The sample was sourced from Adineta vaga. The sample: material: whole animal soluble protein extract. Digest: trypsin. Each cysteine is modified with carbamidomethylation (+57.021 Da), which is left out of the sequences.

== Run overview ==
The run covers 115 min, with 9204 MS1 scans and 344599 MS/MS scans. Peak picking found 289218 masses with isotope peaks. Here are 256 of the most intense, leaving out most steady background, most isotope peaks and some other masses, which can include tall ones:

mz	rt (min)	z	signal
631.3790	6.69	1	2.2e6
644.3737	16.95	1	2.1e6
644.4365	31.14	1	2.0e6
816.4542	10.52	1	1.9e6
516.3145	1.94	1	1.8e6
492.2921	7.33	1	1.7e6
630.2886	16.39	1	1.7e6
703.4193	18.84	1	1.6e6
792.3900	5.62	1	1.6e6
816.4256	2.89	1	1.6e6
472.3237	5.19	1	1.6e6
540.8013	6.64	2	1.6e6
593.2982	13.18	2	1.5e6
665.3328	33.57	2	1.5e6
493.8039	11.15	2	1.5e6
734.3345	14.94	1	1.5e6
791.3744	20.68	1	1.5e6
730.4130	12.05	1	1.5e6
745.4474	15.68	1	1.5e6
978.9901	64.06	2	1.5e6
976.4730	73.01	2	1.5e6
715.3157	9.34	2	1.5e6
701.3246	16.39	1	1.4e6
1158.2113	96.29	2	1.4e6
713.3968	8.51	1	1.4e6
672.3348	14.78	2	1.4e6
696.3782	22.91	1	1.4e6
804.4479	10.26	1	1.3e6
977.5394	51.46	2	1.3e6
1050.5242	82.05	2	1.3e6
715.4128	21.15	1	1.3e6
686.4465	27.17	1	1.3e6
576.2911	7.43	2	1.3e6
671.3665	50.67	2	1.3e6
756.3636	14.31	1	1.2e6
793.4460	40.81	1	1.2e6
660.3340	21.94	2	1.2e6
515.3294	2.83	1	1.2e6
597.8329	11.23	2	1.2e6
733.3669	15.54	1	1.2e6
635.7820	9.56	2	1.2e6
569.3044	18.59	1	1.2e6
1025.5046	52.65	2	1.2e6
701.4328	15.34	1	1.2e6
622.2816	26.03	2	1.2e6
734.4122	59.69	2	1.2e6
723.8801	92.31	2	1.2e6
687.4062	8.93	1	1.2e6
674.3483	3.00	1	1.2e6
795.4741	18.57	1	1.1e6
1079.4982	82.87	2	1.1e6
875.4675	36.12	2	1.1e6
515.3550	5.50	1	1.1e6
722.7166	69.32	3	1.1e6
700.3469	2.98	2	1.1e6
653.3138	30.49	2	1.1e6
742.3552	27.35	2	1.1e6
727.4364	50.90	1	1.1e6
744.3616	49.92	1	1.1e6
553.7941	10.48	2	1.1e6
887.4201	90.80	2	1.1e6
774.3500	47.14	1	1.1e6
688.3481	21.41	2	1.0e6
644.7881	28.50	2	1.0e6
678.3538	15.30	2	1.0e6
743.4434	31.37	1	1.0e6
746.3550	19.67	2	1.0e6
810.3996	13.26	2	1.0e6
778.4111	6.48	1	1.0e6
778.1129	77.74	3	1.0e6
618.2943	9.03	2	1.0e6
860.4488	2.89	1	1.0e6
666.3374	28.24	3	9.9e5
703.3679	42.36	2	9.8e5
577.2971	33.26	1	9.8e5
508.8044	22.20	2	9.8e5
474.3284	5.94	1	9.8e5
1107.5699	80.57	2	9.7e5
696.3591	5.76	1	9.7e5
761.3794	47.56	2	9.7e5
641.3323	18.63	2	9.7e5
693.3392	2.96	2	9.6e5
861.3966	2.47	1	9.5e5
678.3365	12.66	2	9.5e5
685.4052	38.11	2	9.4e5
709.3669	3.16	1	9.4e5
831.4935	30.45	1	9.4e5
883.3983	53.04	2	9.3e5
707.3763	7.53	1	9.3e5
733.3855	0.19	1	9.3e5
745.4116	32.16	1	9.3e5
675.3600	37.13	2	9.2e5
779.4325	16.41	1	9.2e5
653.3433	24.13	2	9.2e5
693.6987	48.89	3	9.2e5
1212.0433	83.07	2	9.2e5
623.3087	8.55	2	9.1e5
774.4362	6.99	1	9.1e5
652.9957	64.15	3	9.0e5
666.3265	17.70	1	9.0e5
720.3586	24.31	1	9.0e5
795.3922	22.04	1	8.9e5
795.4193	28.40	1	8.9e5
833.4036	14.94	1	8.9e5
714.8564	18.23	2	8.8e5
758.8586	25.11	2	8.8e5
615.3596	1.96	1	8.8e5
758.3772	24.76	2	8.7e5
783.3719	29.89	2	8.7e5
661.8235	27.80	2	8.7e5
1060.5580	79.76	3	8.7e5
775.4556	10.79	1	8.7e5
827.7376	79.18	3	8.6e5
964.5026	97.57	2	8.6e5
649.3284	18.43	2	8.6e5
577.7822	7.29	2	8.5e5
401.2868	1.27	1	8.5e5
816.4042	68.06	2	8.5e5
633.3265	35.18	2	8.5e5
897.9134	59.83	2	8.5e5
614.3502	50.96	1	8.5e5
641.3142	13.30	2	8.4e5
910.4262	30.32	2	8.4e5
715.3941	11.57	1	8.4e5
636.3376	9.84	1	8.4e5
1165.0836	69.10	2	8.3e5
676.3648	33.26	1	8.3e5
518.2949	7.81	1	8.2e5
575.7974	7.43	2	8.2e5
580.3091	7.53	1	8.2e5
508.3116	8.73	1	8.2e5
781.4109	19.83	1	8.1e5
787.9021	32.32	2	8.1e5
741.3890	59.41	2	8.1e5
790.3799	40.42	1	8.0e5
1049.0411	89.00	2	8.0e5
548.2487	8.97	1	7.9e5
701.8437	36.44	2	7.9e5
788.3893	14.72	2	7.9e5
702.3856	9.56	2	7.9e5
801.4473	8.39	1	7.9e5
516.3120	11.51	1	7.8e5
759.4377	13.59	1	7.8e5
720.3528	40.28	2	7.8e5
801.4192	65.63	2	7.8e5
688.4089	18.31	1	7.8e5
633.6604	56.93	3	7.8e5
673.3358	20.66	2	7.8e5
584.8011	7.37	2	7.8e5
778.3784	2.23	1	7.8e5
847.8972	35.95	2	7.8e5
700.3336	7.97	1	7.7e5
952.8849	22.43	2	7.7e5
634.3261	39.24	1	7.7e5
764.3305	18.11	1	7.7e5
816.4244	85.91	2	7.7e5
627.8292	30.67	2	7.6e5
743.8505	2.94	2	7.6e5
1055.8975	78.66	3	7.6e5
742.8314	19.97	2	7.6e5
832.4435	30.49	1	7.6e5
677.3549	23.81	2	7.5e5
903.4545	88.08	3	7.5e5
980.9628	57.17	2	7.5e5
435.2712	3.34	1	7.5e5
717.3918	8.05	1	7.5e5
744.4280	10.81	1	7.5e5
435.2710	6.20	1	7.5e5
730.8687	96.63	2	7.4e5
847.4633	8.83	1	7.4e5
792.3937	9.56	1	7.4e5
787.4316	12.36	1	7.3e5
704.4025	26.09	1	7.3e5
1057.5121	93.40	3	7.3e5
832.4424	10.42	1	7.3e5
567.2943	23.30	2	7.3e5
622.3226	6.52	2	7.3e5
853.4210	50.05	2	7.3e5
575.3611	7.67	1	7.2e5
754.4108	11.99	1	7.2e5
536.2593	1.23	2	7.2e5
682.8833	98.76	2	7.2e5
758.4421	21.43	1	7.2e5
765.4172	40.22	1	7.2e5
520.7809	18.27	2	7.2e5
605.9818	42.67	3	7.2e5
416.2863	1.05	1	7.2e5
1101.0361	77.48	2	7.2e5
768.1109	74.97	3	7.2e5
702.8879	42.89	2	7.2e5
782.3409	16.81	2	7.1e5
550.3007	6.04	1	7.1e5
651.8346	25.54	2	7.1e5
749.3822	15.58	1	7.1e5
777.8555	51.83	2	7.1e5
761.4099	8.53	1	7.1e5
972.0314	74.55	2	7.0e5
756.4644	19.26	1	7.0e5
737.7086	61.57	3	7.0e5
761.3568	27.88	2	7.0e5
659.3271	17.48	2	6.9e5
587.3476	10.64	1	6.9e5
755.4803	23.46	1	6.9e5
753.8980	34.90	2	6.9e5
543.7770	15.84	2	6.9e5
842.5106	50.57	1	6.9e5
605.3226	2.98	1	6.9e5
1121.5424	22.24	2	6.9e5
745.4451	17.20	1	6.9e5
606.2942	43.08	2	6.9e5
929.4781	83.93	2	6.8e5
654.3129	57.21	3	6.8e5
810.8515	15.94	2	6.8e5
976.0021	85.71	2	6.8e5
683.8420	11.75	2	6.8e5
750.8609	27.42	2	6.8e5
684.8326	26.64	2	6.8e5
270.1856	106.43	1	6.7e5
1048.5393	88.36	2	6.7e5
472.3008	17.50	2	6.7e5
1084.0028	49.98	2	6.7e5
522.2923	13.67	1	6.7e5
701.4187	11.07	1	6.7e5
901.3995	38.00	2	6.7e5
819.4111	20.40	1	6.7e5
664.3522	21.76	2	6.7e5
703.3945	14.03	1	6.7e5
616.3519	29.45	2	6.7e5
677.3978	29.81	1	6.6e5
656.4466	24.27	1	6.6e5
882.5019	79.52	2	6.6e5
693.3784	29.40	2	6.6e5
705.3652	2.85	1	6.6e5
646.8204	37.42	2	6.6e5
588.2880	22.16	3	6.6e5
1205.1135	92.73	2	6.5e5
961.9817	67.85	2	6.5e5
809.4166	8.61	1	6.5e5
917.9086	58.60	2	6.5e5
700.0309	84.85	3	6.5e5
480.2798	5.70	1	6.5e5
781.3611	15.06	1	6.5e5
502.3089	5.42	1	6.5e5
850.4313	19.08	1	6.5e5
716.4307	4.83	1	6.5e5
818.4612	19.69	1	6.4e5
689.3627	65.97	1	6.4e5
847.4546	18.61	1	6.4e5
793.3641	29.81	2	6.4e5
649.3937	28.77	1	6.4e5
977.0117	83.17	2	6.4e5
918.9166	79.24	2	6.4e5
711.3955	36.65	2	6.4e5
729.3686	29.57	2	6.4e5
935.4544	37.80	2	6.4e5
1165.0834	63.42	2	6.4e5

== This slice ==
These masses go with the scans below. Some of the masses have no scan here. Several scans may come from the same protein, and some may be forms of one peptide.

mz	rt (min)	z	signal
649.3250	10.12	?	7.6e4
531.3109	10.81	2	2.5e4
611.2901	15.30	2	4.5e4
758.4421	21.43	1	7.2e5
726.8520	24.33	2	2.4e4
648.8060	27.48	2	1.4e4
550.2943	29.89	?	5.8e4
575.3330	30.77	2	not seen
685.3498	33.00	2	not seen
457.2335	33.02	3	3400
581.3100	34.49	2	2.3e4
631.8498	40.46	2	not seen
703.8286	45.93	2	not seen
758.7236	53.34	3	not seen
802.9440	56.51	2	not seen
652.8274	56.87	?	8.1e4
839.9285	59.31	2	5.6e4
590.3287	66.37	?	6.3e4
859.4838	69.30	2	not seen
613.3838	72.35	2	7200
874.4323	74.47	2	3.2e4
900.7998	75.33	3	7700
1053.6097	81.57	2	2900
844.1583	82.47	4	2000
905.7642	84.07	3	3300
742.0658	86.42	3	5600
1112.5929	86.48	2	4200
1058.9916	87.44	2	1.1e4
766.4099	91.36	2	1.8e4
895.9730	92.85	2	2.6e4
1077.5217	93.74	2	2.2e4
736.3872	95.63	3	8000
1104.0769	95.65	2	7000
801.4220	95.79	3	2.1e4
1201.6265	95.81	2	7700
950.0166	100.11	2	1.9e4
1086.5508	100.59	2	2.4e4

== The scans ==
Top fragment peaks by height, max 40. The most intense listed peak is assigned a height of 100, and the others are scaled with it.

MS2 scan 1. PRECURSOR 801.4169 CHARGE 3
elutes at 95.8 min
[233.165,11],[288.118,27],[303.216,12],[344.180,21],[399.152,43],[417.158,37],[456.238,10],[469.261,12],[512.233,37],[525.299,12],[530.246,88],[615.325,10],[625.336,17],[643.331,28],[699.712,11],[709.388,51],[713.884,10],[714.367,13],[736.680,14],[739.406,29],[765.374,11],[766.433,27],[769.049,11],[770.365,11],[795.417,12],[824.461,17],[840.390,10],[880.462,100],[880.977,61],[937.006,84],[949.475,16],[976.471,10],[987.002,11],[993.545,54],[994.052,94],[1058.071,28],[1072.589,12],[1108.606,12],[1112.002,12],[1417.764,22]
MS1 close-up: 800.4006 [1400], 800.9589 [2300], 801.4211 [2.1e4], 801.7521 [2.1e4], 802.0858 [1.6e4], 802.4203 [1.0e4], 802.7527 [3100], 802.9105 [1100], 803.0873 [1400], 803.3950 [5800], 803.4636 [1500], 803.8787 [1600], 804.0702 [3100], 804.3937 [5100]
Fragment annotation:
- a3, 288.118
- y2, 303.216
- int ETI, 344.180
- b4-H2O, 399.152
- b4, 417.158
- b5-H2O, 512.233
- b5, 530.246
- b11 2+, 615.325
- b6, 643.331
- b14 2+, 765.374
- p-H2O 3+, 795.417
- y15 2+, 880.462
- y16 2+, 937.006
- y17 2+, 993.545
- y17 2+ 13C, 994.052
- y19 2+, 1108.606
Hits: {"DAETILHQHAIQGDITDIQRK": 0.85}

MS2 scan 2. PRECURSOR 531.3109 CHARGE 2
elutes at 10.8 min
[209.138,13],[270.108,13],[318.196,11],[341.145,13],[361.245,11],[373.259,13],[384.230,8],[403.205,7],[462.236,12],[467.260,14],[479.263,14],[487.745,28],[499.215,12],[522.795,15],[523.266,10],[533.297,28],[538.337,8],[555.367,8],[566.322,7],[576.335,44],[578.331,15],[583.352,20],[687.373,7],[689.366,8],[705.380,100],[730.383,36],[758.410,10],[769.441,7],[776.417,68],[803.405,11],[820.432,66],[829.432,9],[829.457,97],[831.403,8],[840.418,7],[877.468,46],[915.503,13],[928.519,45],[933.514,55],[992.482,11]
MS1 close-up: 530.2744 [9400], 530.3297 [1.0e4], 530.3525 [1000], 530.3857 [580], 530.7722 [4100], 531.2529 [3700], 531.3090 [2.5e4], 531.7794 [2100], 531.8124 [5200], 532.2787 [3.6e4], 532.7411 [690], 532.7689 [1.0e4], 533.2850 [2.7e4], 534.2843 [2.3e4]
Fragment annotation:
- y4-NH3, 462.236
- y8 2+, 467.260
- y4, 479.263
- p-NH3 2+, 522.795
- b5-NH3, 566.322
- y5, 578.331
- b5, 583.352
- y6-NH3, 689.366
- y7-NH3, 803.405
- y7, 820.432
- b8, 915.503
- y8, 933.514
Hits: {"KLNQVQGFK": 0.99}

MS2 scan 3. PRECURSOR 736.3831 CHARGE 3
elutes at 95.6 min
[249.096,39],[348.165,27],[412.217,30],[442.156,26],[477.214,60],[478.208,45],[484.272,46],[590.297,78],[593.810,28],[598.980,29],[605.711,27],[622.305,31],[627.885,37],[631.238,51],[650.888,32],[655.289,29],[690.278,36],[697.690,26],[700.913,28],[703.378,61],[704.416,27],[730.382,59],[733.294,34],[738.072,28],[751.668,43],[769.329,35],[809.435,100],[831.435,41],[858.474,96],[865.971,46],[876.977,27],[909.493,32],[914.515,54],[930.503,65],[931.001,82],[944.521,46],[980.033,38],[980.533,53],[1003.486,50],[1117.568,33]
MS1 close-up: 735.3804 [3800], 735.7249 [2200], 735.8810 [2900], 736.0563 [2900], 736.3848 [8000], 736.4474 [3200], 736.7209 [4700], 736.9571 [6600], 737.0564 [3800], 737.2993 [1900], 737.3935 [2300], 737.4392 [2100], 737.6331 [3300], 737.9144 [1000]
Fragment annotation:
- b2, 249.096
- b3, 348.165
- b4, 477.214
- b5, 590.297
- b6, 703.378
- p-H2O 3+, 730.382
- y13 2+, 809.435
- b7, 831.435
- y14 2+, 865.971
- y15 2+, 930.503
- y15 2+ 13C, 931.001
- b8, 944.521
- y16 2+, 980.033
- y16 2+ 13C, 980.533
- y8, 1003.486
Hits: {"(-17.03)-QHVELLQIFIDHELNTFK": 0.90}

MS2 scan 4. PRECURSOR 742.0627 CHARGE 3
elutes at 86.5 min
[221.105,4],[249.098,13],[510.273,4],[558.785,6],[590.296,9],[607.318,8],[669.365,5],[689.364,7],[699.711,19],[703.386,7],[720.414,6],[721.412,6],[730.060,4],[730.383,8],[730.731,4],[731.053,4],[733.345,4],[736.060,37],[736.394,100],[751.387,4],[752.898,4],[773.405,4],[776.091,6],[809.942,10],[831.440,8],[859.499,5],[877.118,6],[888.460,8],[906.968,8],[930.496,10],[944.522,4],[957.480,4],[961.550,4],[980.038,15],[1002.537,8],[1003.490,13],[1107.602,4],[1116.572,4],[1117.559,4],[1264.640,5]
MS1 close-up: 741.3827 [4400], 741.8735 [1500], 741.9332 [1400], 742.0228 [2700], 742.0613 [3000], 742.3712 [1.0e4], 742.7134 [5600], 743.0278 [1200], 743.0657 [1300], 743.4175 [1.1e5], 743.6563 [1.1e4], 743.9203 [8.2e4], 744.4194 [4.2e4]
Compared with scan 3, the neutral mass is about 17.04 Da heavier. The peaks in common include that scan's y8, y15 2+ and y16 2+. Moved by the same mass: that scan's b6 to 720.414, b8 to 961.550.
Fragment annotation:
- b2-NH3, 249.098
- y9 2+, 558.785
- b5-NH3, 590.296
- b5, 607.318
- b6-NH3, 703.386
- b6, 720.414
- p-H2O 3+, 736.060
- p-NH3 3+, 736.394
- y12 2+, 752.898
- b7-NH3, 831.440
- y7, 888.460
- b15-NH3 2+, 906.968
- y15 2+, 930.496
- b8-NH3, 944.522
- b16-NH3 2+, 957.480
- b8, 961.550
- y16 2+, 980.038
- y8, 1003.490
- y9, 1116.572
Hits: {"QHVELLQIFIDHELNTFK": 0.99}

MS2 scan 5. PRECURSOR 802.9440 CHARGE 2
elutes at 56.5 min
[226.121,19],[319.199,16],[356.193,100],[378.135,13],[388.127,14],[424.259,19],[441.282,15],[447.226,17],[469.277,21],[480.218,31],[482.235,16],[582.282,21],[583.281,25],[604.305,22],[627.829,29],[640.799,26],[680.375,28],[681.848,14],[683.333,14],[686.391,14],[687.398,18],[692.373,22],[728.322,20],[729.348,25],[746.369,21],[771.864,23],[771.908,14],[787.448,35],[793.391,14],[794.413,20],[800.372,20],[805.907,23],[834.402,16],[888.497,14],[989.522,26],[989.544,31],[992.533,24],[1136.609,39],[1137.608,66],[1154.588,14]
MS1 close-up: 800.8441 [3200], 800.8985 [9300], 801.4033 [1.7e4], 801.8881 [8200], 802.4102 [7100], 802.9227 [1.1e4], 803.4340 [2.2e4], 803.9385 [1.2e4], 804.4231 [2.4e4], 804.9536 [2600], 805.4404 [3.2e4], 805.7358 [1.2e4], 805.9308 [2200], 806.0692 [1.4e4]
Fragment annotation:
- b3, 356.193
- y4-NH3, 441.282
- b4, 469.277
- y12-H2O 2+, 680.375
- y6, 686.391
- y7, 787.448
- p-NH3 2+, 794.413
- y8, 888.497
- y9, 989.544
- y10, 1136.609
Hits: {"LNQIFTTTNNGLIR": 0.90}

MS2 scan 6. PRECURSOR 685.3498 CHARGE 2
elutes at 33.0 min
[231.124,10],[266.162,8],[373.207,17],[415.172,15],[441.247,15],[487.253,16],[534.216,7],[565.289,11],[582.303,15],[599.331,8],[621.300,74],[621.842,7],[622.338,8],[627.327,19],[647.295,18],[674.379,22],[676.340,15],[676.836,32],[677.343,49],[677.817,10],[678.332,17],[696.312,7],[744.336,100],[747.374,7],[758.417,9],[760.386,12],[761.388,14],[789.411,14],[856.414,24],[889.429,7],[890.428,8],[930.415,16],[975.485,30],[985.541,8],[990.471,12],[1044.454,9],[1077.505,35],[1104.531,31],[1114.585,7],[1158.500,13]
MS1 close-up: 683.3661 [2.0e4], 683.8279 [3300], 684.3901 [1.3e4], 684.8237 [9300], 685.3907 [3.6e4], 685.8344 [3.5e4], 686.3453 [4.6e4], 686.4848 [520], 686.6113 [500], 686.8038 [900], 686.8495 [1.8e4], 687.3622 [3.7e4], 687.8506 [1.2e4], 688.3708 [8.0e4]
Fragment annotation:
- b2, 266.162
- y10 2+, 621.300
- y6, 674.379
- p-H2O 2+, 676.340
- p-NH3 2+, 676.836
- p-NH3 2+ 13C, 677.343
- b5, 696.312
- y7, 789.411
- y8, 975.485
- y9, 1104.531
Hits: {"KHEWDSIALDR": 0.99}
Another precursor seems to contribute: VINNWPCNPEK [z=2] - y3 373.207, b4 441.247, y4 487.253, b5 627.327, y6 744.336, y7 930.415, y8 1044.454, y9 1158.500

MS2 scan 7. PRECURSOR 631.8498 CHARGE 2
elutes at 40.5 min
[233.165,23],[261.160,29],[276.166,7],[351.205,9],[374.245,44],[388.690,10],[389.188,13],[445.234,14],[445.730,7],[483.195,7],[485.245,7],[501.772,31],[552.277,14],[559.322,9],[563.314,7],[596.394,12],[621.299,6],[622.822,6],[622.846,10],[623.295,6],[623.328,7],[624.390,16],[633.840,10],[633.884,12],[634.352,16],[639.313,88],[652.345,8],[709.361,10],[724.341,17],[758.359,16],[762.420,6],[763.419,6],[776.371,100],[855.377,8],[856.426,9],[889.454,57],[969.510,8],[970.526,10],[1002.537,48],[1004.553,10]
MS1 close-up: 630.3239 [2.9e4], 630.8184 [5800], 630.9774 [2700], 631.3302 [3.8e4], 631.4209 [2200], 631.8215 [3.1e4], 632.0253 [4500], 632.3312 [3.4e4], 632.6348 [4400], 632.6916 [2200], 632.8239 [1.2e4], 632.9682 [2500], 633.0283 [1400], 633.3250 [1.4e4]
Fragment annotation:
- a2, 233.165
- b2, 261.160
- y3, 351.205
- b3, 374.245
- y7 2+, 388.690
- y8 2+, 445.234
- y9 2+, 501.772
- y5, 552.277
- a5, 596.394
- y6-H2O, 621.299
- p-H2O 2+, 622.846
- p-NH3 2+, 623.328
- b5, 624.390
- y6, 639.313
- y7-H2O, 758.359
- y7, 776.371
- y8, 889.454
- b9, 969.510
- y9, 1002.537
Hits: {"FILLHSSNGFK": 0.99}

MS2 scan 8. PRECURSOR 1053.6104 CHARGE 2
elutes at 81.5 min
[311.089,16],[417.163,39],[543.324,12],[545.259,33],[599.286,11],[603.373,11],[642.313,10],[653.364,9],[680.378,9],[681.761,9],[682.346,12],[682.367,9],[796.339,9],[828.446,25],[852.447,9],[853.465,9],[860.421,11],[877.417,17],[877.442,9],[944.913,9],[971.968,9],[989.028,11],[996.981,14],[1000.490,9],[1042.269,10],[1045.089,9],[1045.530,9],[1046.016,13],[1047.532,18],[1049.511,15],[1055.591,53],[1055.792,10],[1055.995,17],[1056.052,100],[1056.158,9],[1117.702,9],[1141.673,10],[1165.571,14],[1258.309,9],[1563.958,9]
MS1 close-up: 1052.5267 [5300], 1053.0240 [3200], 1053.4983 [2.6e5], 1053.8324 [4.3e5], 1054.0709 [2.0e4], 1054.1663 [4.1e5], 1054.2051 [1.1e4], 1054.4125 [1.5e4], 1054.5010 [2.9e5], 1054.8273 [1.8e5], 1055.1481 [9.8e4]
Fragment annotation:
- b4, 417.163
- b5, 545.259
- b6, 642.313
- b8, 852.447
- p-NH3 2+, 1045.089
- y10, 1141.673
Hits: {"ASEEKPPILILNIEIVEAK": 0.90}

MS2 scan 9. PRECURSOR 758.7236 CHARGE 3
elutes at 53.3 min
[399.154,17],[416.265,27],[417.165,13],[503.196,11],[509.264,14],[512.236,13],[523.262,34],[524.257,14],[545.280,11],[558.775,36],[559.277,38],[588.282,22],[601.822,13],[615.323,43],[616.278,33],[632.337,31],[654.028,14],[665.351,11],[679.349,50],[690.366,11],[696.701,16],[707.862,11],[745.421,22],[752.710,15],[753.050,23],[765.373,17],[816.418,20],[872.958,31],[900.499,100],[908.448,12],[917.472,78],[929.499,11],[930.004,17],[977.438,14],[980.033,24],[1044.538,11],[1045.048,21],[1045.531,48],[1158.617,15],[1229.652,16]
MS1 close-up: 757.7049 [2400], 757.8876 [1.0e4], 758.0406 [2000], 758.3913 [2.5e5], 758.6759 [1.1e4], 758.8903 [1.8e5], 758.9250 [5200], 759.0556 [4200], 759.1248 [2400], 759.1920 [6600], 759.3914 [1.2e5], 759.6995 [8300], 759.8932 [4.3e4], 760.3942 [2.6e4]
Compared with scan 1, this peptide measures about 128.08 Da lighter. The peaks in common include that scan's b4, b11 2+ and b14 2+. Shifted by that mass, divided by the ion's charge: scan 1's y15 2+ to 816.418 (y14 2+ here), y16 2+ to 872.958 (y15 2+ here), y17 2+ to 929.499 (y16 2+ here).
Fragment annotation:
- b4-H2O, 399.154
- y3, 416.265
- b4, 417.165
- b5-H2O, 512.236
- b9 2+, 523.262
- b10 2+, 558.775
- b10 2+ 13C, 559.277
- b11 2+, 615.323
- y5, 632.337
- b12 2+, 679.349
- y18 3+, 696.701
- b13 2+, 707.862
- y6, 745.421
- p-H2O 3+, 752.710
- p-NH3 3+, 753.050
- b14 2+, 765.373
- y14 2+, 816.418
- y15 2+, 872.958
- b8, 908.448
- y8, 917.472
- y16 2+, 929.499
- y16 2+ 13C, 930.004
- y17 2+, 980.033
- y18 2+, 1044.538
- y18 2+ 13C, 1045.048
- y9, 1045.531
- y10, 1158.617
- y11, 1229.652
Hits: {"DAETILHQHAIQGDITDIQR": 0.99}

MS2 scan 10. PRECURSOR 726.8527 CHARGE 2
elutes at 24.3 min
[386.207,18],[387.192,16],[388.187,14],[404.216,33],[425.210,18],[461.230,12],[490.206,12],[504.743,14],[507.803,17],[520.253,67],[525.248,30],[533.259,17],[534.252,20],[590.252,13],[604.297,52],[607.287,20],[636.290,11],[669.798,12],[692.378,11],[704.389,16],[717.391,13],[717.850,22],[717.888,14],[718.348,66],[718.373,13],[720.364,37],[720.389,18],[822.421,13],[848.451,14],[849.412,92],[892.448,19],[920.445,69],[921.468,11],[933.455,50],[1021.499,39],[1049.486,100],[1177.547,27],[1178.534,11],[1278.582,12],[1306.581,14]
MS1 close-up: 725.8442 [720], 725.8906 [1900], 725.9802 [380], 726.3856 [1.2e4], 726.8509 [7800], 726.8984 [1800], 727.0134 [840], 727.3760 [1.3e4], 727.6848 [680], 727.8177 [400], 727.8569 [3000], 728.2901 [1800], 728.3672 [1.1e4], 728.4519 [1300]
Fragment annotation:
- y3-H2O, 386.207
- y3-NH3, 387.192
- y3, 404.216
- b7 2+, 425.210
- b4, 520.253
- b9 2+, 525.248
- y4, 533.259
- b5-NH3, 590.252
- y5, 604.297
- b5, 607.287
- a6, 692.378
- p-H2O 2+, 717.850
- p-NH3 2+, 718.348
- b6, 720.364
- b7, 849.412
- a8, 892.448
- b8, 920.445
- y8, 933.455
- a9, 1021.499
- b9, 1049.486
- b10, 1177.547
- y11-H2O, 1278.582
- b11, 1306.581
Hits: {"RFTDSLEAEQEK": 0.99}

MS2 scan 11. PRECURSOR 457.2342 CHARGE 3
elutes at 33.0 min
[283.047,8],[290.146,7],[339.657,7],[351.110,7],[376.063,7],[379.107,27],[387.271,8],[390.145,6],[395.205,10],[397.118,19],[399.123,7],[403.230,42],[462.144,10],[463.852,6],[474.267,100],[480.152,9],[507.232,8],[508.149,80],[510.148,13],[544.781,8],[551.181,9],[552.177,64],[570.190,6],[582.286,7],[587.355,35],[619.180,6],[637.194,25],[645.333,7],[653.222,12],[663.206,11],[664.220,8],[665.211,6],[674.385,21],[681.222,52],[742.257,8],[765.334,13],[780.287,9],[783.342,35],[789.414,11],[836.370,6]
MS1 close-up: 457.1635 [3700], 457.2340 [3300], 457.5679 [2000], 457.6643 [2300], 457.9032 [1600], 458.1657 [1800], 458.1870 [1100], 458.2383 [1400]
Fragment annotation:
- y2, 290.146
- b5-H2O 2+, 339.657
- b3, 395.205
- y3, 403.230
- y4, 474.267
- y5, 587.355
- y6, 674.385
- b6-H2O, 765.334
- b6, 783.342
- y7, 789.414
Hits: {"KHEWDSIALDR": 0.99}

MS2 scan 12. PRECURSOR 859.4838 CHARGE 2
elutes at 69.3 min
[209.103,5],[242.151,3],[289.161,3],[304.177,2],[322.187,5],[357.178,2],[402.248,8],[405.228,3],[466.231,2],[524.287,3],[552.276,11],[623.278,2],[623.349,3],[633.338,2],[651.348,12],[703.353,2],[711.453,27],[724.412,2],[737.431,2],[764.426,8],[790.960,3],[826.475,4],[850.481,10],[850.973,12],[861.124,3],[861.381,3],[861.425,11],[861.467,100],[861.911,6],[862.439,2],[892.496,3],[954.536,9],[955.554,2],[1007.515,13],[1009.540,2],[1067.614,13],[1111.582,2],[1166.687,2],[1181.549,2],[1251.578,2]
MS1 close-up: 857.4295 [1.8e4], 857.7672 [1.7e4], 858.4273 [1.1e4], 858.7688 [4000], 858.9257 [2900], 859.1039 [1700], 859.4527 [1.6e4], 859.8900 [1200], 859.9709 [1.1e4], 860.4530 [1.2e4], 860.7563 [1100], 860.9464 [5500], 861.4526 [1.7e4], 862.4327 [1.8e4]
Fragment annotation:
- b2, 209.103
- int LQ, 242.151
- y2, 289.161
- b3-H2O, 304.177
- b3, 322.187
- int LQD, 357.178
- y3, 402.248
- b4-H2O, 405.228
- b5, 552.276
- a6, 623.349
- b6-H2O, 633.338
- b6, 651.348
- y6, 711.453
- b7, 764.426
- y14 2+, 790.960
- y7, 826.475
- p-H2O 2+, 850.481
- p-NH3 2+, 850.973
- b8, 892.496
- y8, 954.536
- b9, 1007.515
- y9, 1067.614
- y10, 1166.687
Hits: {"HALTEVLQDPLVLNR": 0.99}

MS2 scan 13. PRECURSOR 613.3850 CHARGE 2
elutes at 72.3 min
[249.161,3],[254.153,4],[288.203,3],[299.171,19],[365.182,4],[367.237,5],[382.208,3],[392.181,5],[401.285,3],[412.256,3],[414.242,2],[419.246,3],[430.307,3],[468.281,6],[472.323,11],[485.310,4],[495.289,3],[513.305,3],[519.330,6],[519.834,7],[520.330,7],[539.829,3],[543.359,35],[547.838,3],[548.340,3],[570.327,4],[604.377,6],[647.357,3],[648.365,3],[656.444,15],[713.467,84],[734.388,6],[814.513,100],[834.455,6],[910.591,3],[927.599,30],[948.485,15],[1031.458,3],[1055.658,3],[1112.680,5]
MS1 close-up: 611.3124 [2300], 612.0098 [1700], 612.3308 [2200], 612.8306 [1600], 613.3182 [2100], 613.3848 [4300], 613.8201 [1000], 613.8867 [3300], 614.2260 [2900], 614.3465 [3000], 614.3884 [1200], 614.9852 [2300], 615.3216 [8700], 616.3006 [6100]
Fragment annotation:
- y2, 288.203
- b3, 299.171
- y3, 401.285
- b4, 412.256
- y4, 472.323
- a5, 485.310
- b5-H2O, 495.289
- b5, 513.305
- y10-H2O 2+, 519.330
- y10-H2O 2+ 13C, 519.834
- y5, 543.359
- y11-H2O 2+, 547.838
- y11-H2O 2+ 13C, 548.340
- b6, 570.327
- p-H2O 2+, 604.377
- y6, 656.444
- y7, 713.467
- y8, 814.513
- y9, 927.599
- y10, 1055.658
- y11, 1112.680
Hits: {"LGQLTGIAAILR": 0.99}

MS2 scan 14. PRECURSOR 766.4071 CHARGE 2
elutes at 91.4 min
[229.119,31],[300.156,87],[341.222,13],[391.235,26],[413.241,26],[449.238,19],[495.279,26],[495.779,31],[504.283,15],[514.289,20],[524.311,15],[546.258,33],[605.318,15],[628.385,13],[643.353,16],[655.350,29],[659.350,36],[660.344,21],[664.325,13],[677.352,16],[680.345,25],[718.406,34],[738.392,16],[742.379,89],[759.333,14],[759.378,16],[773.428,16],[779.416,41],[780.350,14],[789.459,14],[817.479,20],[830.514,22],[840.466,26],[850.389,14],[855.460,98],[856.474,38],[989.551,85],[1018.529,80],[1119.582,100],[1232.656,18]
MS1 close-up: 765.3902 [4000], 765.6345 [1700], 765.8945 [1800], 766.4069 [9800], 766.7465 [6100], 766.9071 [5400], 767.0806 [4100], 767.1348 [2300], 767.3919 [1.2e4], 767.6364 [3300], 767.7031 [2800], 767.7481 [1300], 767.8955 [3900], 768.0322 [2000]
Fragment annotation:
- b2, 229.119
- b3, 300.156
- b4, 413.241
- int ALTY, 449.238
- b5, 514.289
- y4, 524.311
- y11-H2O 2+, 643.353
- y5, 655.350
- b6, 677.352
- y6, 742.379
- y7, 855.460
- y8, 1018.529
- y9, 1119.582
- y10, 1232.656
Hits: {"DLALTYISMYITK": 0.99}

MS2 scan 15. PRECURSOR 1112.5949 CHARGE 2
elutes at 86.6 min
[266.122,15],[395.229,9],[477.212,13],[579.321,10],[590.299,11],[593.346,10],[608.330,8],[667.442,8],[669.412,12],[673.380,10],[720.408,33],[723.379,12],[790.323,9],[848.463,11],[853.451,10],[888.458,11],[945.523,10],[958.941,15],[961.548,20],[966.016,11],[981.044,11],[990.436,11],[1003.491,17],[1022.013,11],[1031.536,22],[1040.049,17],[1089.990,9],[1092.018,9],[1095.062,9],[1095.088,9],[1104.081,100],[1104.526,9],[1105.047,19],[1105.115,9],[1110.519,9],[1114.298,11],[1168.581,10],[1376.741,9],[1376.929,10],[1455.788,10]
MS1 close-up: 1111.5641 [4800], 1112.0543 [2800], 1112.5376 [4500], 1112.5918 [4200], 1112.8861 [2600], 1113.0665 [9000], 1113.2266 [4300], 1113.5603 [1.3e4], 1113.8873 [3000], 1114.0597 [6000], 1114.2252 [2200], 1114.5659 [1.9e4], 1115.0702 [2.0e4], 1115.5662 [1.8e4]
Same neutral mass as scan 4, at another charge and at about the same time. Shared peaks include that scan's b6, b8, y7 and y8.
Fragment annotation:
- b2, 266.122
- y3, 395.229
- b4-NH3, 477.212
- b5-NH3, 590.299
- b6, 720.408
- b7, 848.463
- y7, 888.458
- b8, 961.548
- b16 2+, 966.016
- y8, 1003.491
- y17-NH3 2+, 1040.049
- p-NH3 2+, 1104.081
- y11, 1376.741
- b12-H2O, 1455.788
Hits: {"QHVELLQIFIDHELNTFK": 0.90}

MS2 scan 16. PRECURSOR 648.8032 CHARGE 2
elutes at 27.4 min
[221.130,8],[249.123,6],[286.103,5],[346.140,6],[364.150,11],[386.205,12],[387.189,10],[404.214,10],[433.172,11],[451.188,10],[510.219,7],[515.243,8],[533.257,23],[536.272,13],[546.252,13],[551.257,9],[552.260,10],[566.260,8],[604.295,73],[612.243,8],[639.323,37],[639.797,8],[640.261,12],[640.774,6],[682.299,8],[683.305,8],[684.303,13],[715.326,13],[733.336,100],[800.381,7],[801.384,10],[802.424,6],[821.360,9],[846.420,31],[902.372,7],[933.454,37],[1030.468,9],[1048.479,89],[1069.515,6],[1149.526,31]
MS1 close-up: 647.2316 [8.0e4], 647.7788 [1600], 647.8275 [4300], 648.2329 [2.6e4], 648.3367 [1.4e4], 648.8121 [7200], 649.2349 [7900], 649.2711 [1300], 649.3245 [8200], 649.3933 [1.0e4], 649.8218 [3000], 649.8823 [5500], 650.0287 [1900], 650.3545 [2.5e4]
Relative to scan 10, the neutral mass is about 156.10 Da lighter. Recurring here: that scan's y3, y4, y5 and y8. Shifted by that mass: that scan's b4 to 364.150 (b3 here).
Fragment annotation:
- a2, 221.130
- b2, 249.123
- b3-H2O, 346.140
- b3, 364.150
- y3-H2O, 386.205
- y3-NH3, 387.189
- y3, 404.214
- b4-H2O, 433.172
- y4-H2O, 515.243
- y4, 533.257
- b5-H2O, 546.252
- y10-H2O 2+, 566.260
- y5, 604.295
- p-H2O 2+, 639.797
- y6-H2O, 715.326
- y6, 733.336
- y7, 846.420
- y8, 933.454
- y9-H2O, 1030.468
- y9, 1048.479
- y10, 1149.526
Hits: {"FTDSLEAEQEK": 0.99}

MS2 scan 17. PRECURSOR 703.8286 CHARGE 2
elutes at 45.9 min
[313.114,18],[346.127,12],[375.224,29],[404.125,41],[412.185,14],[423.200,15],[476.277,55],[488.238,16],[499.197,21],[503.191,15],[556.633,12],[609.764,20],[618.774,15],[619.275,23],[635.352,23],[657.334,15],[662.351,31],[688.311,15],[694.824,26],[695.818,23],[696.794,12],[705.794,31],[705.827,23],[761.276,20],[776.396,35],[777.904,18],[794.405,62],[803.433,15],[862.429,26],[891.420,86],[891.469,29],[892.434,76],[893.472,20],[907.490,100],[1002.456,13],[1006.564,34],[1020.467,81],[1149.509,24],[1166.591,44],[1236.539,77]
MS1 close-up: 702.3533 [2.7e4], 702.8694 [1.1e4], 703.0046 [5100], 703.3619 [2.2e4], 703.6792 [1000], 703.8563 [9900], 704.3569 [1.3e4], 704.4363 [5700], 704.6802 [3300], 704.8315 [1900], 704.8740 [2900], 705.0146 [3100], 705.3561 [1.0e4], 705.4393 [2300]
Fragment annotation:
- int SEE, 346.127
- y3, 375.224
- y4, 476.277
- y10-H2O 2+, 609.764
- y10 2+, 618.774
- y5, 662.351
- p-H2O 2+, 694.824
- y6, 776.396
- y7, 891.420
- y8-H2O, 1002.456
- y8, 1020.467
- y9, 1149.509
- y10, 1236.539
Hits: {"GISEEDNWTDIK": 0.99}

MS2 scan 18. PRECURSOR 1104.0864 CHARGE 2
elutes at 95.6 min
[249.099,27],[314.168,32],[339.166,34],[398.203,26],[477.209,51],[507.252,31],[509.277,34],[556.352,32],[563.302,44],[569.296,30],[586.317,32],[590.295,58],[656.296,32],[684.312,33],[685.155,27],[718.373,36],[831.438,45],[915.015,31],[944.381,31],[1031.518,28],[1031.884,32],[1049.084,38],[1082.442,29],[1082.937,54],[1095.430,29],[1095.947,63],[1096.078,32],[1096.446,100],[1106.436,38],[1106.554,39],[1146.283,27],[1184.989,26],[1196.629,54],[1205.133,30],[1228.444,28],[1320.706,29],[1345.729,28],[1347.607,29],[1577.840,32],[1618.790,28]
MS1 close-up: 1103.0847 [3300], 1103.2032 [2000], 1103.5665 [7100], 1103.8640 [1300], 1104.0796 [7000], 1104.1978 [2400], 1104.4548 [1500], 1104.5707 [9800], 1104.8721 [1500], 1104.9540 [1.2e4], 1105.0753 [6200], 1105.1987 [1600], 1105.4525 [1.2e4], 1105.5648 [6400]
Same neutral mass as scan 3, in a different charge state and at about the same time. Recurring here: scan 3's b2, b4, b5 and b7.
Fragment annotation:
- b2, 249.099
- b4, 477.209
- y4, 509.277
- b5, 590.295
- b7, 831.438
Hits: {"(-17.03)-QHVELLQIFIDHELNTFK": 0.90}

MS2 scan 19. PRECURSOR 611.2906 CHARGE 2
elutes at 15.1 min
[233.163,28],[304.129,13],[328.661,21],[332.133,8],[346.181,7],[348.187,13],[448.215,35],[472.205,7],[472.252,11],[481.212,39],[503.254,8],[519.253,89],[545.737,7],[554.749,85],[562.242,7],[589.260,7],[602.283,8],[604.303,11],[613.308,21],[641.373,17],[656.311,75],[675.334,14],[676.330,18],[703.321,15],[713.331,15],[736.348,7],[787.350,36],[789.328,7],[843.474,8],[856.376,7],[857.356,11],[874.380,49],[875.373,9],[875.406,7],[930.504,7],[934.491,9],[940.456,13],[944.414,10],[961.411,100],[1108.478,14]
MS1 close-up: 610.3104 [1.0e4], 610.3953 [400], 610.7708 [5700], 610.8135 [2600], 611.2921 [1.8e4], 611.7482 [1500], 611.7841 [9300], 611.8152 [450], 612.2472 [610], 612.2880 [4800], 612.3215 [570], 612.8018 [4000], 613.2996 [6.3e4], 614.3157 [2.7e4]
Fragment annotation:
- a2, 233.163
- y6 2+, 328.661
- b3, 348.187
- y4, 448.215
- y9-H2O 2+, 472.205
- y9 2+, 481.212
- y5, 519.253
- y10-H2O 2+, 545.737
- y10 2+, 554.749
- p-H2O 2+, 602.283
- y6, 656.311
- b6, 703.321
- y7, 787.350
- y8-H2O, 856.376
- y8-NH3, 857.356
- y8, 874.380
- y9, 961.411
- y10, 1108.478
Hits: {"LFSSMHASGER": 0.99}

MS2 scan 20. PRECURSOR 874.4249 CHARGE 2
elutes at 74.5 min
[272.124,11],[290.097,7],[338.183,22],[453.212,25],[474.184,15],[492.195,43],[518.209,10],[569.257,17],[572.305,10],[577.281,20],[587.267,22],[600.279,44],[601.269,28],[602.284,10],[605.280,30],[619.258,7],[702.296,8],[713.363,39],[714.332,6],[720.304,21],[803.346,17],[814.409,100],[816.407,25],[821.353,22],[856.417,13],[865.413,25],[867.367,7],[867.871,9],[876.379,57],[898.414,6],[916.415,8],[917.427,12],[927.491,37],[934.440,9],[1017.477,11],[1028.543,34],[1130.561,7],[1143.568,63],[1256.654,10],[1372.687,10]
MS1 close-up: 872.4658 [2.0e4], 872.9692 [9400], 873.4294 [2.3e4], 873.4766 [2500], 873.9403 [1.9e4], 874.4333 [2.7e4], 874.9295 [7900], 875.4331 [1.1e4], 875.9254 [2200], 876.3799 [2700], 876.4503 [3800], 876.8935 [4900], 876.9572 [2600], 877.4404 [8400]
Fragment annotation:
- b3-H2O, 272.124
- int SSD, 290.097
- y2, 338.183
- y3, 453.212
- b5-H2O, 474.184
- b5, 492.195
- a6, 577.281
- b6-H2O, 587.267
- y4, 600.279
- b6, 605.280
- b7-H2O, 702.296
- y5, 713.363
- b7, 720.304
- b8-H2O, 803.346
- y6, 814.409
- b8, 821.353
- p-H2O 2+, 865.413
- y7, 927.491
- b9, 934.440
- b10-H2O, 1017.477
- y8, 1028.543
- b11-H2O, 1130.561
- y9, 1143.568
- y10, 1256.654
Hits: {"TTSSDIDTITLFDYR": 0.99}

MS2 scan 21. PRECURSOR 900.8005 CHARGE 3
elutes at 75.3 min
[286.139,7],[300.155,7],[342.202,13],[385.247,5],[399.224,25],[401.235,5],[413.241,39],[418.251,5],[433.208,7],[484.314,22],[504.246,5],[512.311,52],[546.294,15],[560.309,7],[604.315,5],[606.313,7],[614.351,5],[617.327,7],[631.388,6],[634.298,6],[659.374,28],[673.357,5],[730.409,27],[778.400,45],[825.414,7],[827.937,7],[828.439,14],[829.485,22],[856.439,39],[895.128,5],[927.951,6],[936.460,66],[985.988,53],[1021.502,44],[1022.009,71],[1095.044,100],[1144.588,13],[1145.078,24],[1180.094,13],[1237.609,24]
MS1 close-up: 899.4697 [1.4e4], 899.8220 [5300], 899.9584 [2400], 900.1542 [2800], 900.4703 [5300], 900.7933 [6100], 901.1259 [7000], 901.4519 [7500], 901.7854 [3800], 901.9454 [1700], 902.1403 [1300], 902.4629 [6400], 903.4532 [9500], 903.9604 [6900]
Fragment annotation:
- int DAV, 286.139
- int LDA, 300.155
- b3, 342.202
- a4, 385.247
- int LDAV, 399.224
- b4, 413.241
- int DAVF, 433.208
- a5, 484.314
- b5, 512.311
- y10 2+, 560.309
- y6, 606.313
- b6, 659.374
- b7, 730.409
- y14 2+, 778.400
- y23 3+, 825.414
- y15 2+, 827.937
- b8, 829.485
- y16 2+, 856.439
- p-NH3 3+, 895.128
- y17-NH3 2+, 927.951
- y17 2+, 936.460
- y18 2+, 985.988
- y19 2+, 1021.502
- y19 2+ 13C, 1022.009
- y20 2+, 1095.044
- y21 2+, 1144.588
- y22 2+, 1180.094
- y23 2+, 1237.609
Hits: {"LLDAVFAVCGVPDSHFRPISSAVDK": 0.75}

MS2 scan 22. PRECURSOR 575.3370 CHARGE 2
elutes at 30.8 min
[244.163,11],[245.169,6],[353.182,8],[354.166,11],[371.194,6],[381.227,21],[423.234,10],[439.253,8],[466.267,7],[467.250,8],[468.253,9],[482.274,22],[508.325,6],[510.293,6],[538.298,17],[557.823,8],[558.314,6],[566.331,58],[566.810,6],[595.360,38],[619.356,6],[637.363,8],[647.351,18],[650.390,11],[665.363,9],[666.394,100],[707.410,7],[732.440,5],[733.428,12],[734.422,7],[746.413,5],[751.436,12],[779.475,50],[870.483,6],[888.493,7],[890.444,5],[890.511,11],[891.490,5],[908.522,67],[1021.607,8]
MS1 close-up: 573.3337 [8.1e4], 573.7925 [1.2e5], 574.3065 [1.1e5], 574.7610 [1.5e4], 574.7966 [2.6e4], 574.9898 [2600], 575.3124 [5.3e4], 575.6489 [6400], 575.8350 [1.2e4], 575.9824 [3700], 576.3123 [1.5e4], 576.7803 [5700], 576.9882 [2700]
Fragment annotation:
- y2, 244.163
- b3-H2O, 353.182
- b3-NH3, 354.166
- b3, 371.194
- y3, 381.227
- int ALTH, 423.234
- b4-H2O, 466.267
- b4-NH3, 467.250
- y4, 482.274
- p-H2O 2+, 566.331
- y5, 595.360
- b6-H2O, 650.390
- y6, 666.394
- b7-H2O, 751.436
- y7, 779.475
- b8-H2O, 888.493
- y8-H2O, 890.511
- y8-NH3, 891.490
- y8, 908.522
- y9, 1021.607
Hits: {"QIELALTHPK": 0.99}

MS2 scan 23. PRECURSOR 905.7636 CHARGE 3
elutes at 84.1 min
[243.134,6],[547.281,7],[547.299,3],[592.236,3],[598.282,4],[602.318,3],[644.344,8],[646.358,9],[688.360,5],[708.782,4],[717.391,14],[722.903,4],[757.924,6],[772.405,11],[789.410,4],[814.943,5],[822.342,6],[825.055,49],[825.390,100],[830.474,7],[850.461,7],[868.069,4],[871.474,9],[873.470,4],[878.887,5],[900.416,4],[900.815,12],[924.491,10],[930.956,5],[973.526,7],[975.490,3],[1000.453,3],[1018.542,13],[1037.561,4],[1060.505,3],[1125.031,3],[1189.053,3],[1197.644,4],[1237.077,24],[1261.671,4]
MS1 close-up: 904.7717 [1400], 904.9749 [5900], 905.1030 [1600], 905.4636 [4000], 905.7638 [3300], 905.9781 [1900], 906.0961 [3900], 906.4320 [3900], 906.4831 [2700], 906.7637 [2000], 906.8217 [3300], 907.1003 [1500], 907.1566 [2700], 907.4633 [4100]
Fragment annotation:
- b2, 243.134
- y5, 547.281
- y11-NH3 2+, 602.318
- y6, 646.358
- y7, 717.391
- y21 3+, 825.055
- y21 3+ 13C, 825.390
- y8, 830.474
- y22 3+, 868.069
- y16 2+, 930.956
- y21 2+, 1237.077
Hits: {"LEPEEQEDMWHAYNLIAVGDSLR": 0.90}

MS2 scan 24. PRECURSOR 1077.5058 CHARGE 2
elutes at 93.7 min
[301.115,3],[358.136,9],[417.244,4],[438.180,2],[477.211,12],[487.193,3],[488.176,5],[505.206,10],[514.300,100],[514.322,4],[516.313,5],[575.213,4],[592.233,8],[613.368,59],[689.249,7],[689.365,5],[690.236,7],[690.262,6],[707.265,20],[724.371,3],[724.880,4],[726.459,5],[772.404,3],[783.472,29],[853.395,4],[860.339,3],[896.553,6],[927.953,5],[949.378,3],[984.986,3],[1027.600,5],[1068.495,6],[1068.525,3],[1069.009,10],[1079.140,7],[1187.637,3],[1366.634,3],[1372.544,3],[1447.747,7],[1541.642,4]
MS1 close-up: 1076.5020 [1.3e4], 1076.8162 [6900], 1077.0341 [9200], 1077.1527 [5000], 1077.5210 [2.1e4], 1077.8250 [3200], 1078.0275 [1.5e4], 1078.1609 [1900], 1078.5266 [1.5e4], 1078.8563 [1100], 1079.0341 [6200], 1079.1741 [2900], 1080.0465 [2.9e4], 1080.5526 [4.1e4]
Fragment annotation:
- b3, 301.115
- b4, 358.136
- y3, 417.244
- a5, 477.211
- b5-H2O, 487.193
- b5-NH3, 488.176
- b5, 505.206
- y4, 514.300
- b6-NH3, 575.213
- b6, 592.233
- y5, 613.368
- b7-H2O, 689.249
- b7-NH3, 690.236
- b7, 707.265
- y12 2+, 724.371
- y6, 726.459
- y7, 783.472
- y8, 896.553
- b9-H2O, 949.378
- y9, 1027.600
- p-H2O 2+, 1068.495
- y10, 1187.637
- y12, 1447.747
- b14, 1541.642
Hits: {"DANGFSDPYCMLGIVPEIR": 0.99}

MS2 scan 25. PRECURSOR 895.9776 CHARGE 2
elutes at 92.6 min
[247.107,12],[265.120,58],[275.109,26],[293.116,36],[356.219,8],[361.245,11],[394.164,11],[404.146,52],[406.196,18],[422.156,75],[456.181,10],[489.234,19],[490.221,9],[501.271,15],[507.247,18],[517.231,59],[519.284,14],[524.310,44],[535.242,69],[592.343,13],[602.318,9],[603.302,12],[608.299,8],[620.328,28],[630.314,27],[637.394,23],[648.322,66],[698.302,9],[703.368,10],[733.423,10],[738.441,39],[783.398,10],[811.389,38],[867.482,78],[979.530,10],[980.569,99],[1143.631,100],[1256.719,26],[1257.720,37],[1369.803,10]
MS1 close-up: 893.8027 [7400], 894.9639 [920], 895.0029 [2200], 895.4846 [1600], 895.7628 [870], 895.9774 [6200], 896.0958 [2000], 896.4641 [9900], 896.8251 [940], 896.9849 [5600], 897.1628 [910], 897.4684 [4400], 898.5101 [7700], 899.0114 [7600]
Fragment annotation:
- a2, 265.120
- b2, 293.116
- int ELL, 356.219
- y3, 361.245
- a3, 394.164
- b3-H2O, 404.146
- int YEL, 406.196
- b3, 422.156
- a4, 507.247
- b4-H2O, 517.231
- int YELL, 519.284
- y4, 524.310
- b4, 535.242
- a5, 620.328
- b5-H2O, 630.314
- y5, 637.394
- b5, 648.322
- y6, 738.441
- a6, 783.398
- b6, 811.389
- y7, 867.482
- y8, 980.569
- y9, 1143.631
- y10, 1256.719
- y10 13C, 1257.720
- y11, 1369.803
Hits: {"EYELLYIETLYTIK": 0.99}

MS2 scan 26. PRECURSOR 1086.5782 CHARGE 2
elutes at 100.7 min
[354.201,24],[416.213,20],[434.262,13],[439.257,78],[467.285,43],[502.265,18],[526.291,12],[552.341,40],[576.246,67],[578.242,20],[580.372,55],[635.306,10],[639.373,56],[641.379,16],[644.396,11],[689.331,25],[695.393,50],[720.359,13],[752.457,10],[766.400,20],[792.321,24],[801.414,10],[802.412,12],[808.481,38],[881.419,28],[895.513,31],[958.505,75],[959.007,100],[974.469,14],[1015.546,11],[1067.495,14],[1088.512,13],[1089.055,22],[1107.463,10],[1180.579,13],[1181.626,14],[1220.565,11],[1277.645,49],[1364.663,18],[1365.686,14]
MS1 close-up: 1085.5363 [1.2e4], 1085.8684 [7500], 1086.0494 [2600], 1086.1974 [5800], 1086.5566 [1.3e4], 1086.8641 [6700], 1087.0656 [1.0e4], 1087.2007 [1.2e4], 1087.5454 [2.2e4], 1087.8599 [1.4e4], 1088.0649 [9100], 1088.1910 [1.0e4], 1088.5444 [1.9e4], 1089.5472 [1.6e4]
Fragment annotation:
- b3, 354.201
- int PIID, 439.257
- b4, 467.285
- int PIIDL, 552.341
- b5, 580.372
- int PIIDLS, 639.373
- b6, 695.393
- y8, 766.400
- b7, 808.481
- y9, 881.419
- b8, 895.513
- y18 2+, 958.505
- y18 2+ 13C, 959.007
- y10, 1067.495
- y11, 1180.579
- y12, 1277.645
- y13, 1364.663
Hits: {"(+42.01)-TIPIIDLSPLWDSSSTGLSK": 0.99}
Another precursor seems to contribute: NYDGDVQSDIVAQGYGSLGLMSSVLICPDGK [z=3] - y4 416.213, y5 576.246, y6 689.331, y7 802.412, b10 1107.463

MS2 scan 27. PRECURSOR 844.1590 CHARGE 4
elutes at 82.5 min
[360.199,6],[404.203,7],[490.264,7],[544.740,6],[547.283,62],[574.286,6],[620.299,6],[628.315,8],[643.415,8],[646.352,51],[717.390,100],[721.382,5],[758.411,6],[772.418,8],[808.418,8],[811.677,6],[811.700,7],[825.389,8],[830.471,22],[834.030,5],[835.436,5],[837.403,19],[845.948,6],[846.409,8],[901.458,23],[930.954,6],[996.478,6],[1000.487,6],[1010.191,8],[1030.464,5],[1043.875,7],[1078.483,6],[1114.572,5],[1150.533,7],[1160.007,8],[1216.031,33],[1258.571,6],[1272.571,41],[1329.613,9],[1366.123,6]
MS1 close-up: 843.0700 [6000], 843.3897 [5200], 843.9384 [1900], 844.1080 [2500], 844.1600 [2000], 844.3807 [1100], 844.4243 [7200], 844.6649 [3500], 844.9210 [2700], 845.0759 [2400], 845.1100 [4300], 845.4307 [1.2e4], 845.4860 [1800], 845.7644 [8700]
Against scan 23, the neutral mass is about 658.34 Da heavier. Recurring here: scan 23's y5, y6, y7 and y8.
Fragment annotation:
- y4, 490.264
- y5, 547.283
- y6, 646.352
- y7, 717.390
- y8, 830.471
- b21 2+, 1216.031
- b22 2+, 1272.571
Hits: {"GSAGELKLEPEEQEDM(+15.99)WHAYNLIAVGDSLR": 0.60}

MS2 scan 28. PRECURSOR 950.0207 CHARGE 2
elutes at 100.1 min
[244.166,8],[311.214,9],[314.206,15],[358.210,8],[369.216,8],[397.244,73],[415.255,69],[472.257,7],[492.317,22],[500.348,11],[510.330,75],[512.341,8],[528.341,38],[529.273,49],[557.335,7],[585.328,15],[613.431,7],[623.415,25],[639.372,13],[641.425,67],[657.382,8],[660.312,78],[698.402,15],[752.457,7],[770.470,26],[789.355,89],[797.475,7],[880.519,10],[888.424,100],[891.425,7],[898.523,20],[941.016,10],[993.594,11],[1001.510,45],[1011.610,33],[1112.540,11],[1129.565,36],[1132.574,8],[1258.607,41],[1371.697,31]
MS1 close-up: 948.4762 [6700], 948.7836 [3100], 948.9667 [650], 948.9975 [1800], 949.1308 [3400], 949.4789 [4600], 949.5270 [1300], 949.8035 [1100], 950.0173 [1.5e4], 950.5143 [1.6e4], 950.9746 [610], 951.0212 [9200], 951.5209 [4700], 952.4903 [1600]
Fragment annotation:
- int LLS, 314.206
- int LLST, 415.255
- a5, 500.348
- b5-H2O, 510.330
- b5, 528.341
- a6, 613.431
- b6-H2O, 623.415
- b6, 641.425
- b7-H2O, 752.457
- b7, 770.470
- b8-H2O, 880.519
- y7, 888.424
- b8, 898.523
- p-H2O 2+, 941.016
- b9-H2O, 993.594
- y8, 1001.510
- b9, 1011.610
- y9-NH3, 1112.540
- y9, 1129.565
- y10, 1258.607
- y11, 1371.697
Hits: {"LLLSTIEQLEQT(-18.01)WQSK": 0.30}

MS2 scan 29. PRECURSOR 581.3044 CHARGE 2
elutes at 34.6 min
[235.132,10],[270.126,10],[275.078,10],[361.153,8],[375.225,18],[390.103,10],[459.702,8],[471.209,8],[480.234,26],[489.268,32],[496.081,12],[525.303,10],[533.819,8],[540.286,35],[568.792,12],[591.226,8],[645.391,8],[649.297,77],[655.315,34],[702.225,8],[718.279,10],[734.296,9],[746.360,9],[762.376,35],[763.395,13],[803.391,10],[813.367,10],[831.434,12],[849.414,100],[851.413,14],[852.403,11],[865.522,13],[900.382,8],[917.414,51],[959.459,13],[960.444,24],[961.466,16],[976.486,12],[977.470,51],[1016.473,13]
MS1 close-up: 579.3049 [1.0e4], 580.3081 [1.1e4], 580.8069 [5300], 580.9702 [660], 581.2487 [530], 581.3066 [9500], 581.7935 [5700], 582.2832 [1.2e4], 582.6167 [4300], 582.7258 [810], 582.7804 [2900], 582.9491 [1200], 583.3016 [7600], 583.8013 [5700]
Fragment annotation:
- int CN, 275.078
- int SLC, 361.153
- y3, 375.225
- y8-H2O 2+, 480.234
- y4, 489.268
- y5, 649.297
- b6-H2O, 655.315
- y6, 762.376
- y7, 849.414
- y8-H2O, 959.459
- y8-NH3, 960.444
- y8, 977.470
Hits: {"ALQSLCNDLK": 0.99}

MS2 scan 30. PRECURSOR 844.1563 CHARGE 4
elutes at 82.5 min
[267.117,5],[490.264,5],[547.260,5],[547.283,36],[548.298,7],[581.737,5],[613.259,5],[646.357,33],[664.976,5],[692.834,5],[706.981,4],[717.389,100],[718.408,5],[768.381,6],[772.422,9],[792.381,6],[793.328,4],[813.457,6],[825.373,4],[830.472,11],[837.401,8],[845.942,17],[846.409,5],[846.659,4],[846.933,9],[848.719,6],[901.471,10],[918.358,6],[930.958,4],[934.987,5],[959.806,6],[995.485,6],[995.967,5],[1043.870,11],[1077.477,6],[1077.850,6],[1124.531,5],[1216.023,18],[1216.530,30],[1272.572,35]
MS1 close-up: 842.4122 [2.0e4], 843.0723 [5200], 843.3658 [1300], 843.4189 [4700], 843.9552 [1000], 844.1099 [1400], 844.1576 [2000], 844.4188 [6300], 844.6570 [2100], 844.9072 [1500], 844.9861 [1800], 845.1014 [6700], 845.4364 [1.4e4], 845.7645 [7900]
Compared with scan 23, this peptide measures about 658.33 Da heavier. The peaks in common include that scan's y5, y6, y7 and y8.
Fragment annotation:
- y4, 490.264
- y5, 547.283
- y6, 646.357
- y7, 717.389
- y8-NH3, 813.457
- y8, 830.472
- b22 3+, 848.719
- b19 2+, 1077.477
- b21 2+, 1216.023
- b21 2+ 13C, 1216.530
- b22 2+, 1272.572
Hits: {"GSAGELKLEPEEQEDM(+15.99)WHAYNLIAVGDSLR": 0.55}

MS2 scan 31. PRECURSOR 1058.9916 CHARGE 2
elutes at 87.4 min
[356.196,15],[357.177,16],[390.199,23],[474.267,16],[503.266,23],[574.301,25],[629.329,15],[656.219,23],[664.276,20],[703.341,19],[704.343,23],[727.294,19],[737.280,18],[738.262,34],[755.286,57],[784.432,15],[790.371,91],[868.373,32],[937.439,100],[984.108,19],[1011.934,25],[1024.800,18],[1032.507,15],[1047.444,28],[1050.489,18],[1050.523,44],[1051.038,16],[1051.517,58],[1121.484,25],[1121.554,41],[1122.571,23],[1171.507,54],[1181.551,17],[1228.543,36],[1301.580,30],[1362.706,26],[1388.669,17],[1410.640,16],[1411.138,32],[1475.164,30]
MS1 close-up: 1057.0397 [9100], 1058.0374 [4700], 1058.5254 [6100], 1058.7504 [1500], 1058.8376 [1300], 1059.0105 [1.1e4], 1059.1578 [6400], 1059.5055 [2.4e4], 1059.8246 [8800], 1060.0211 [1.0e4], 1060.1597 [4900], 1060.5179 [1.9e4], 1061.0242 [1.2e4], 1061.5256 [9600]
Fragment annotation:
- y4, 474.267
- b5, 656.219
- y6, 703.341
- a6, 727.294
- b6-H2O, 737.280
- b6-NH3, 738.262
- b6, 755.286
- y7, 790.371
- b7, 868.373
- y8, 937.439
- y9-H2O, 1032.507
- p-NH3 2+, 1050.489
- y9, 1050.523
- y9 13C, 1051.517
- y10, 1121.554
- y12, 1362.706
Hits: {"MNSCYVLQALFSNDDAIR": 0.99}

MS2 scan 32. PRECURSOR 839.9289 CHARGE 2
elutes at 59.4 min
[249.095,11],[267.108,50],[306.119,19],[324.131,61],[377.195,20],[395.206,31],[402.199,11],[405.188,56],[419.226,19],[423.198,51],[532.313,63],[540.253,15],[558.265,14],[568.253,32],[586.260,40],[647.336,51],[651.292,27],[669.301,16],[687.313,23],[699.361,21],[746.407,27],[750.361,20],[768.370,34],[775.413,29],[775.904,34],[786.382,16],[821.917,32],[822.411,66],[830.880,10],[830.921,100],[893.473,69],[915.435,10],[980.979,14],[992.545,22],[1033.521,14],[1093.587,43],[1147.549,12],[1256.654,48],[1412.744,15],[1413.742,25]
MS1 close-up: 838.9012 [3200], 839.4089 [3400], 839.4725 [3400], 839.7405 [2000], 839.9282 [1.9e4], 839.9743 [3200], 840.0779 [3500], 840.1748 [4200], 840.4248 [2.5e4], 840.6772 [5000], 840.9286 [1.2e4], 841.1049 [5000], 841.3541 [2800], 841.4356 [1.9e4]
Fragment annotation: -
Hits: no confident match

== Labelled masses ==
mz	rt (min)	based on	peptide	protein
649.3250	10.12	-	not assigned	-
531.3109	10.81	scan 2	KLNQVQGFK	BAI1-associated protein 3 (A0A814P7U5)
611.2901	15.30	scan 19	LFSSMHASGER	Protein pelota homolog (A0A814JVV9)
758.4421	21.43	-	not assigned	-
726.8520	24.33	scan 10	RFTDSLEAEQEK	Tr-type G domain-containing protein (A0A815X8U0)
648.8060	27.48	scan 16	FTDSLEAEQEK	Tr-type G domain-containing protein (A0A815X8U0)
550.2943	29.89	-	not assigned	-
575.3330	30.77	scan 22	QIELALTHPK	BAI1-associated protein 3 (A0A814P7U5)
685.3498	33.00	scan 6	KHEWDSIALDR	Protein pelota homolog (A0A814JVV9)
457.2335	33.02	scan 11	KHEWDSIALDR	Protein pelota homolog (A0A814JVV9)
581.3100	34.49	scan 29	ALQSLCNDLK	Uncharacterized protein (A0A815Q9R8)
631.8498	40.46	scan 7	FILLHSSNGFK	Protein pelota homolog (A0A814JVV9)
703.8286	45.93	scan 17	GISEEDNWTDIK	a variant or close relative of BAI1-associated protein 3 (A0A814P7U5)
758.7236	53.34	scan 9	DAETILHQHAIQGDITDIQR	BAI1-associated protein 3 (A0A814P7U5)
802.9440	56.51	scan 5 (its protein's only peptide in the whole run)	LNQIFTTTNNGLIR	SNARE-complex protein Syntaxin-18 N-terminal domain-containing protein (A0A814N720) (rests on one peptide)
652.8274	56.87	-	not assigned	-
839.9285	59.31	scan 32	not assigned	-
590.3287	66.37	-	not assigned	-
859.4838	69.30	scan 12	HALTEVLQDPLVLNR	Protein pelota homolog (A0A814JVV9)
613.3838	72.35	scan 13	LGQLTGIAAILR	Protein pelota homolog (A0A814JVV9)
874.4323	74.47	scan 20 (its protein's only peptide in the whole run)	TTSSDIDTITLFDYR	F-box domain-containing protein (A0A814RDW4) (rests on one peptide)
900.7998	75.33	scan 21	LLDAVFAVCGVPDSHFRPISSAVDK (uncertain)	-
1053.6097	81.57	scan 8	ASEEKPPILILNIEIVEAK	BAI1-associated protein 3 (A0A814P7U5)
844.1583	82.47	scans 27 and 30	GSAGELKLEPEEQEDM(+15.99)WHAYNLIAVGDSLR (uncertain)	a variant or close relative of Protein pelota homolog (A0A814JVV9), if the peptide is right
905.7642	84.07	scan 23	LEPEEQEDMWHAYNLIAVGDSLR	a variant or close relative of Protein pelota homolog (A0A814JVV9)
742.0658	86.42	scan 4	QHVELLQIFIDHELNTFK	a variant or close relative of BAI1-associated protein 3 (A0A814P7U5)
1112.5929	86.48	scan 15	QHVELLQIFIDHELNTFK	a variant or close relative of BAI1-associated protein 3 (A0A814P7U5)
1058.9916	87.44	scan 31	MNSCYVLQALFSNDDAIR	Uncharacterized protein (A0A815Q9R8)
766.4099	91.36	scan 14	DLALTYISMYITK	Uncharacterized protein (A0A815Q9R8)
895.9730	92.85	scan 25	EYELLYIETLYTIK	BAI1-associated protein 3 (A0A814P7U5)
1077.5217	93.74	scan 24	DANGFSDPYCMLGIVPEIR	a variant or close relative of BAI1-associated protein 3 (A0A814P7U5)
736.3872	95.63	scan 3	(-17.03)-QHVELLQIFIDHELNTFK	a variant or close relative of BAI1-associated protein 3 (A0A814P7U5)
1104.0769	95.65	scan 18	(-17.03)-QHVELLQIFIDHELNTFK	a variant or close relative of BAI1-associated protein 3 (A0A814P7U5)
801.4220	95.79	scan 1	DAETILHQHAIQGDITDIQRK	BAI1-associated protein 3 (A0A814P7U5)
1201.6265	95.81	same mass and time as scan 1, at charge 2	DAETILHQHAIQGDITDIQRK	BAI1-associated protein 3 (A0A814P7U5)
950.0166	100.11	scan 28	LLLSTIEQLEQT(-18.01)WQSK (only a guess)	-
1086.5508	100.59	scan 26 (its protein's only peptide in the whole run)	(+42.01)-TIPIIDLSPLWDSSSTGLSK	Fe2OG dioxygenase domain-containing protein (A0A814TI46) (rests on one peptide)

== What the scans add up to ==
- Scans 1, 2, 3, 4, 8, 9, 15, 17, 18, 22, 24 and 25: 9 peptides of BAI1-associated protein 3 (EDS130_LOCUS20130, A0A814P7U5, Adineta ricciae) or of its close relatives.
- Scans 6, 7, 11, 12, 13, 19 and 23: 6 peptides of Protein pelota homolog (EDS130_LOCUS16930, A0A814JVV9, Adineta ricciae) or of its close relatives. Scans 27 and 30 may belong here too.
- Scans 10 and 16: 2 peptides of Tr-type G domain-containing protein (EDS130_LOCUS46218, A0A815X8U0, Adineta ricciae). These scans cover residues 24-35 of its 344 residues.
- Scans 14, 29 and 31: 3 peptides of Uncharacterized protein (EDS130_LOCUS40097, A0A815Q9R8, Adineta ricciae). These scans cover residues 25-34, 69-81 and 715-732 of its 853 residues.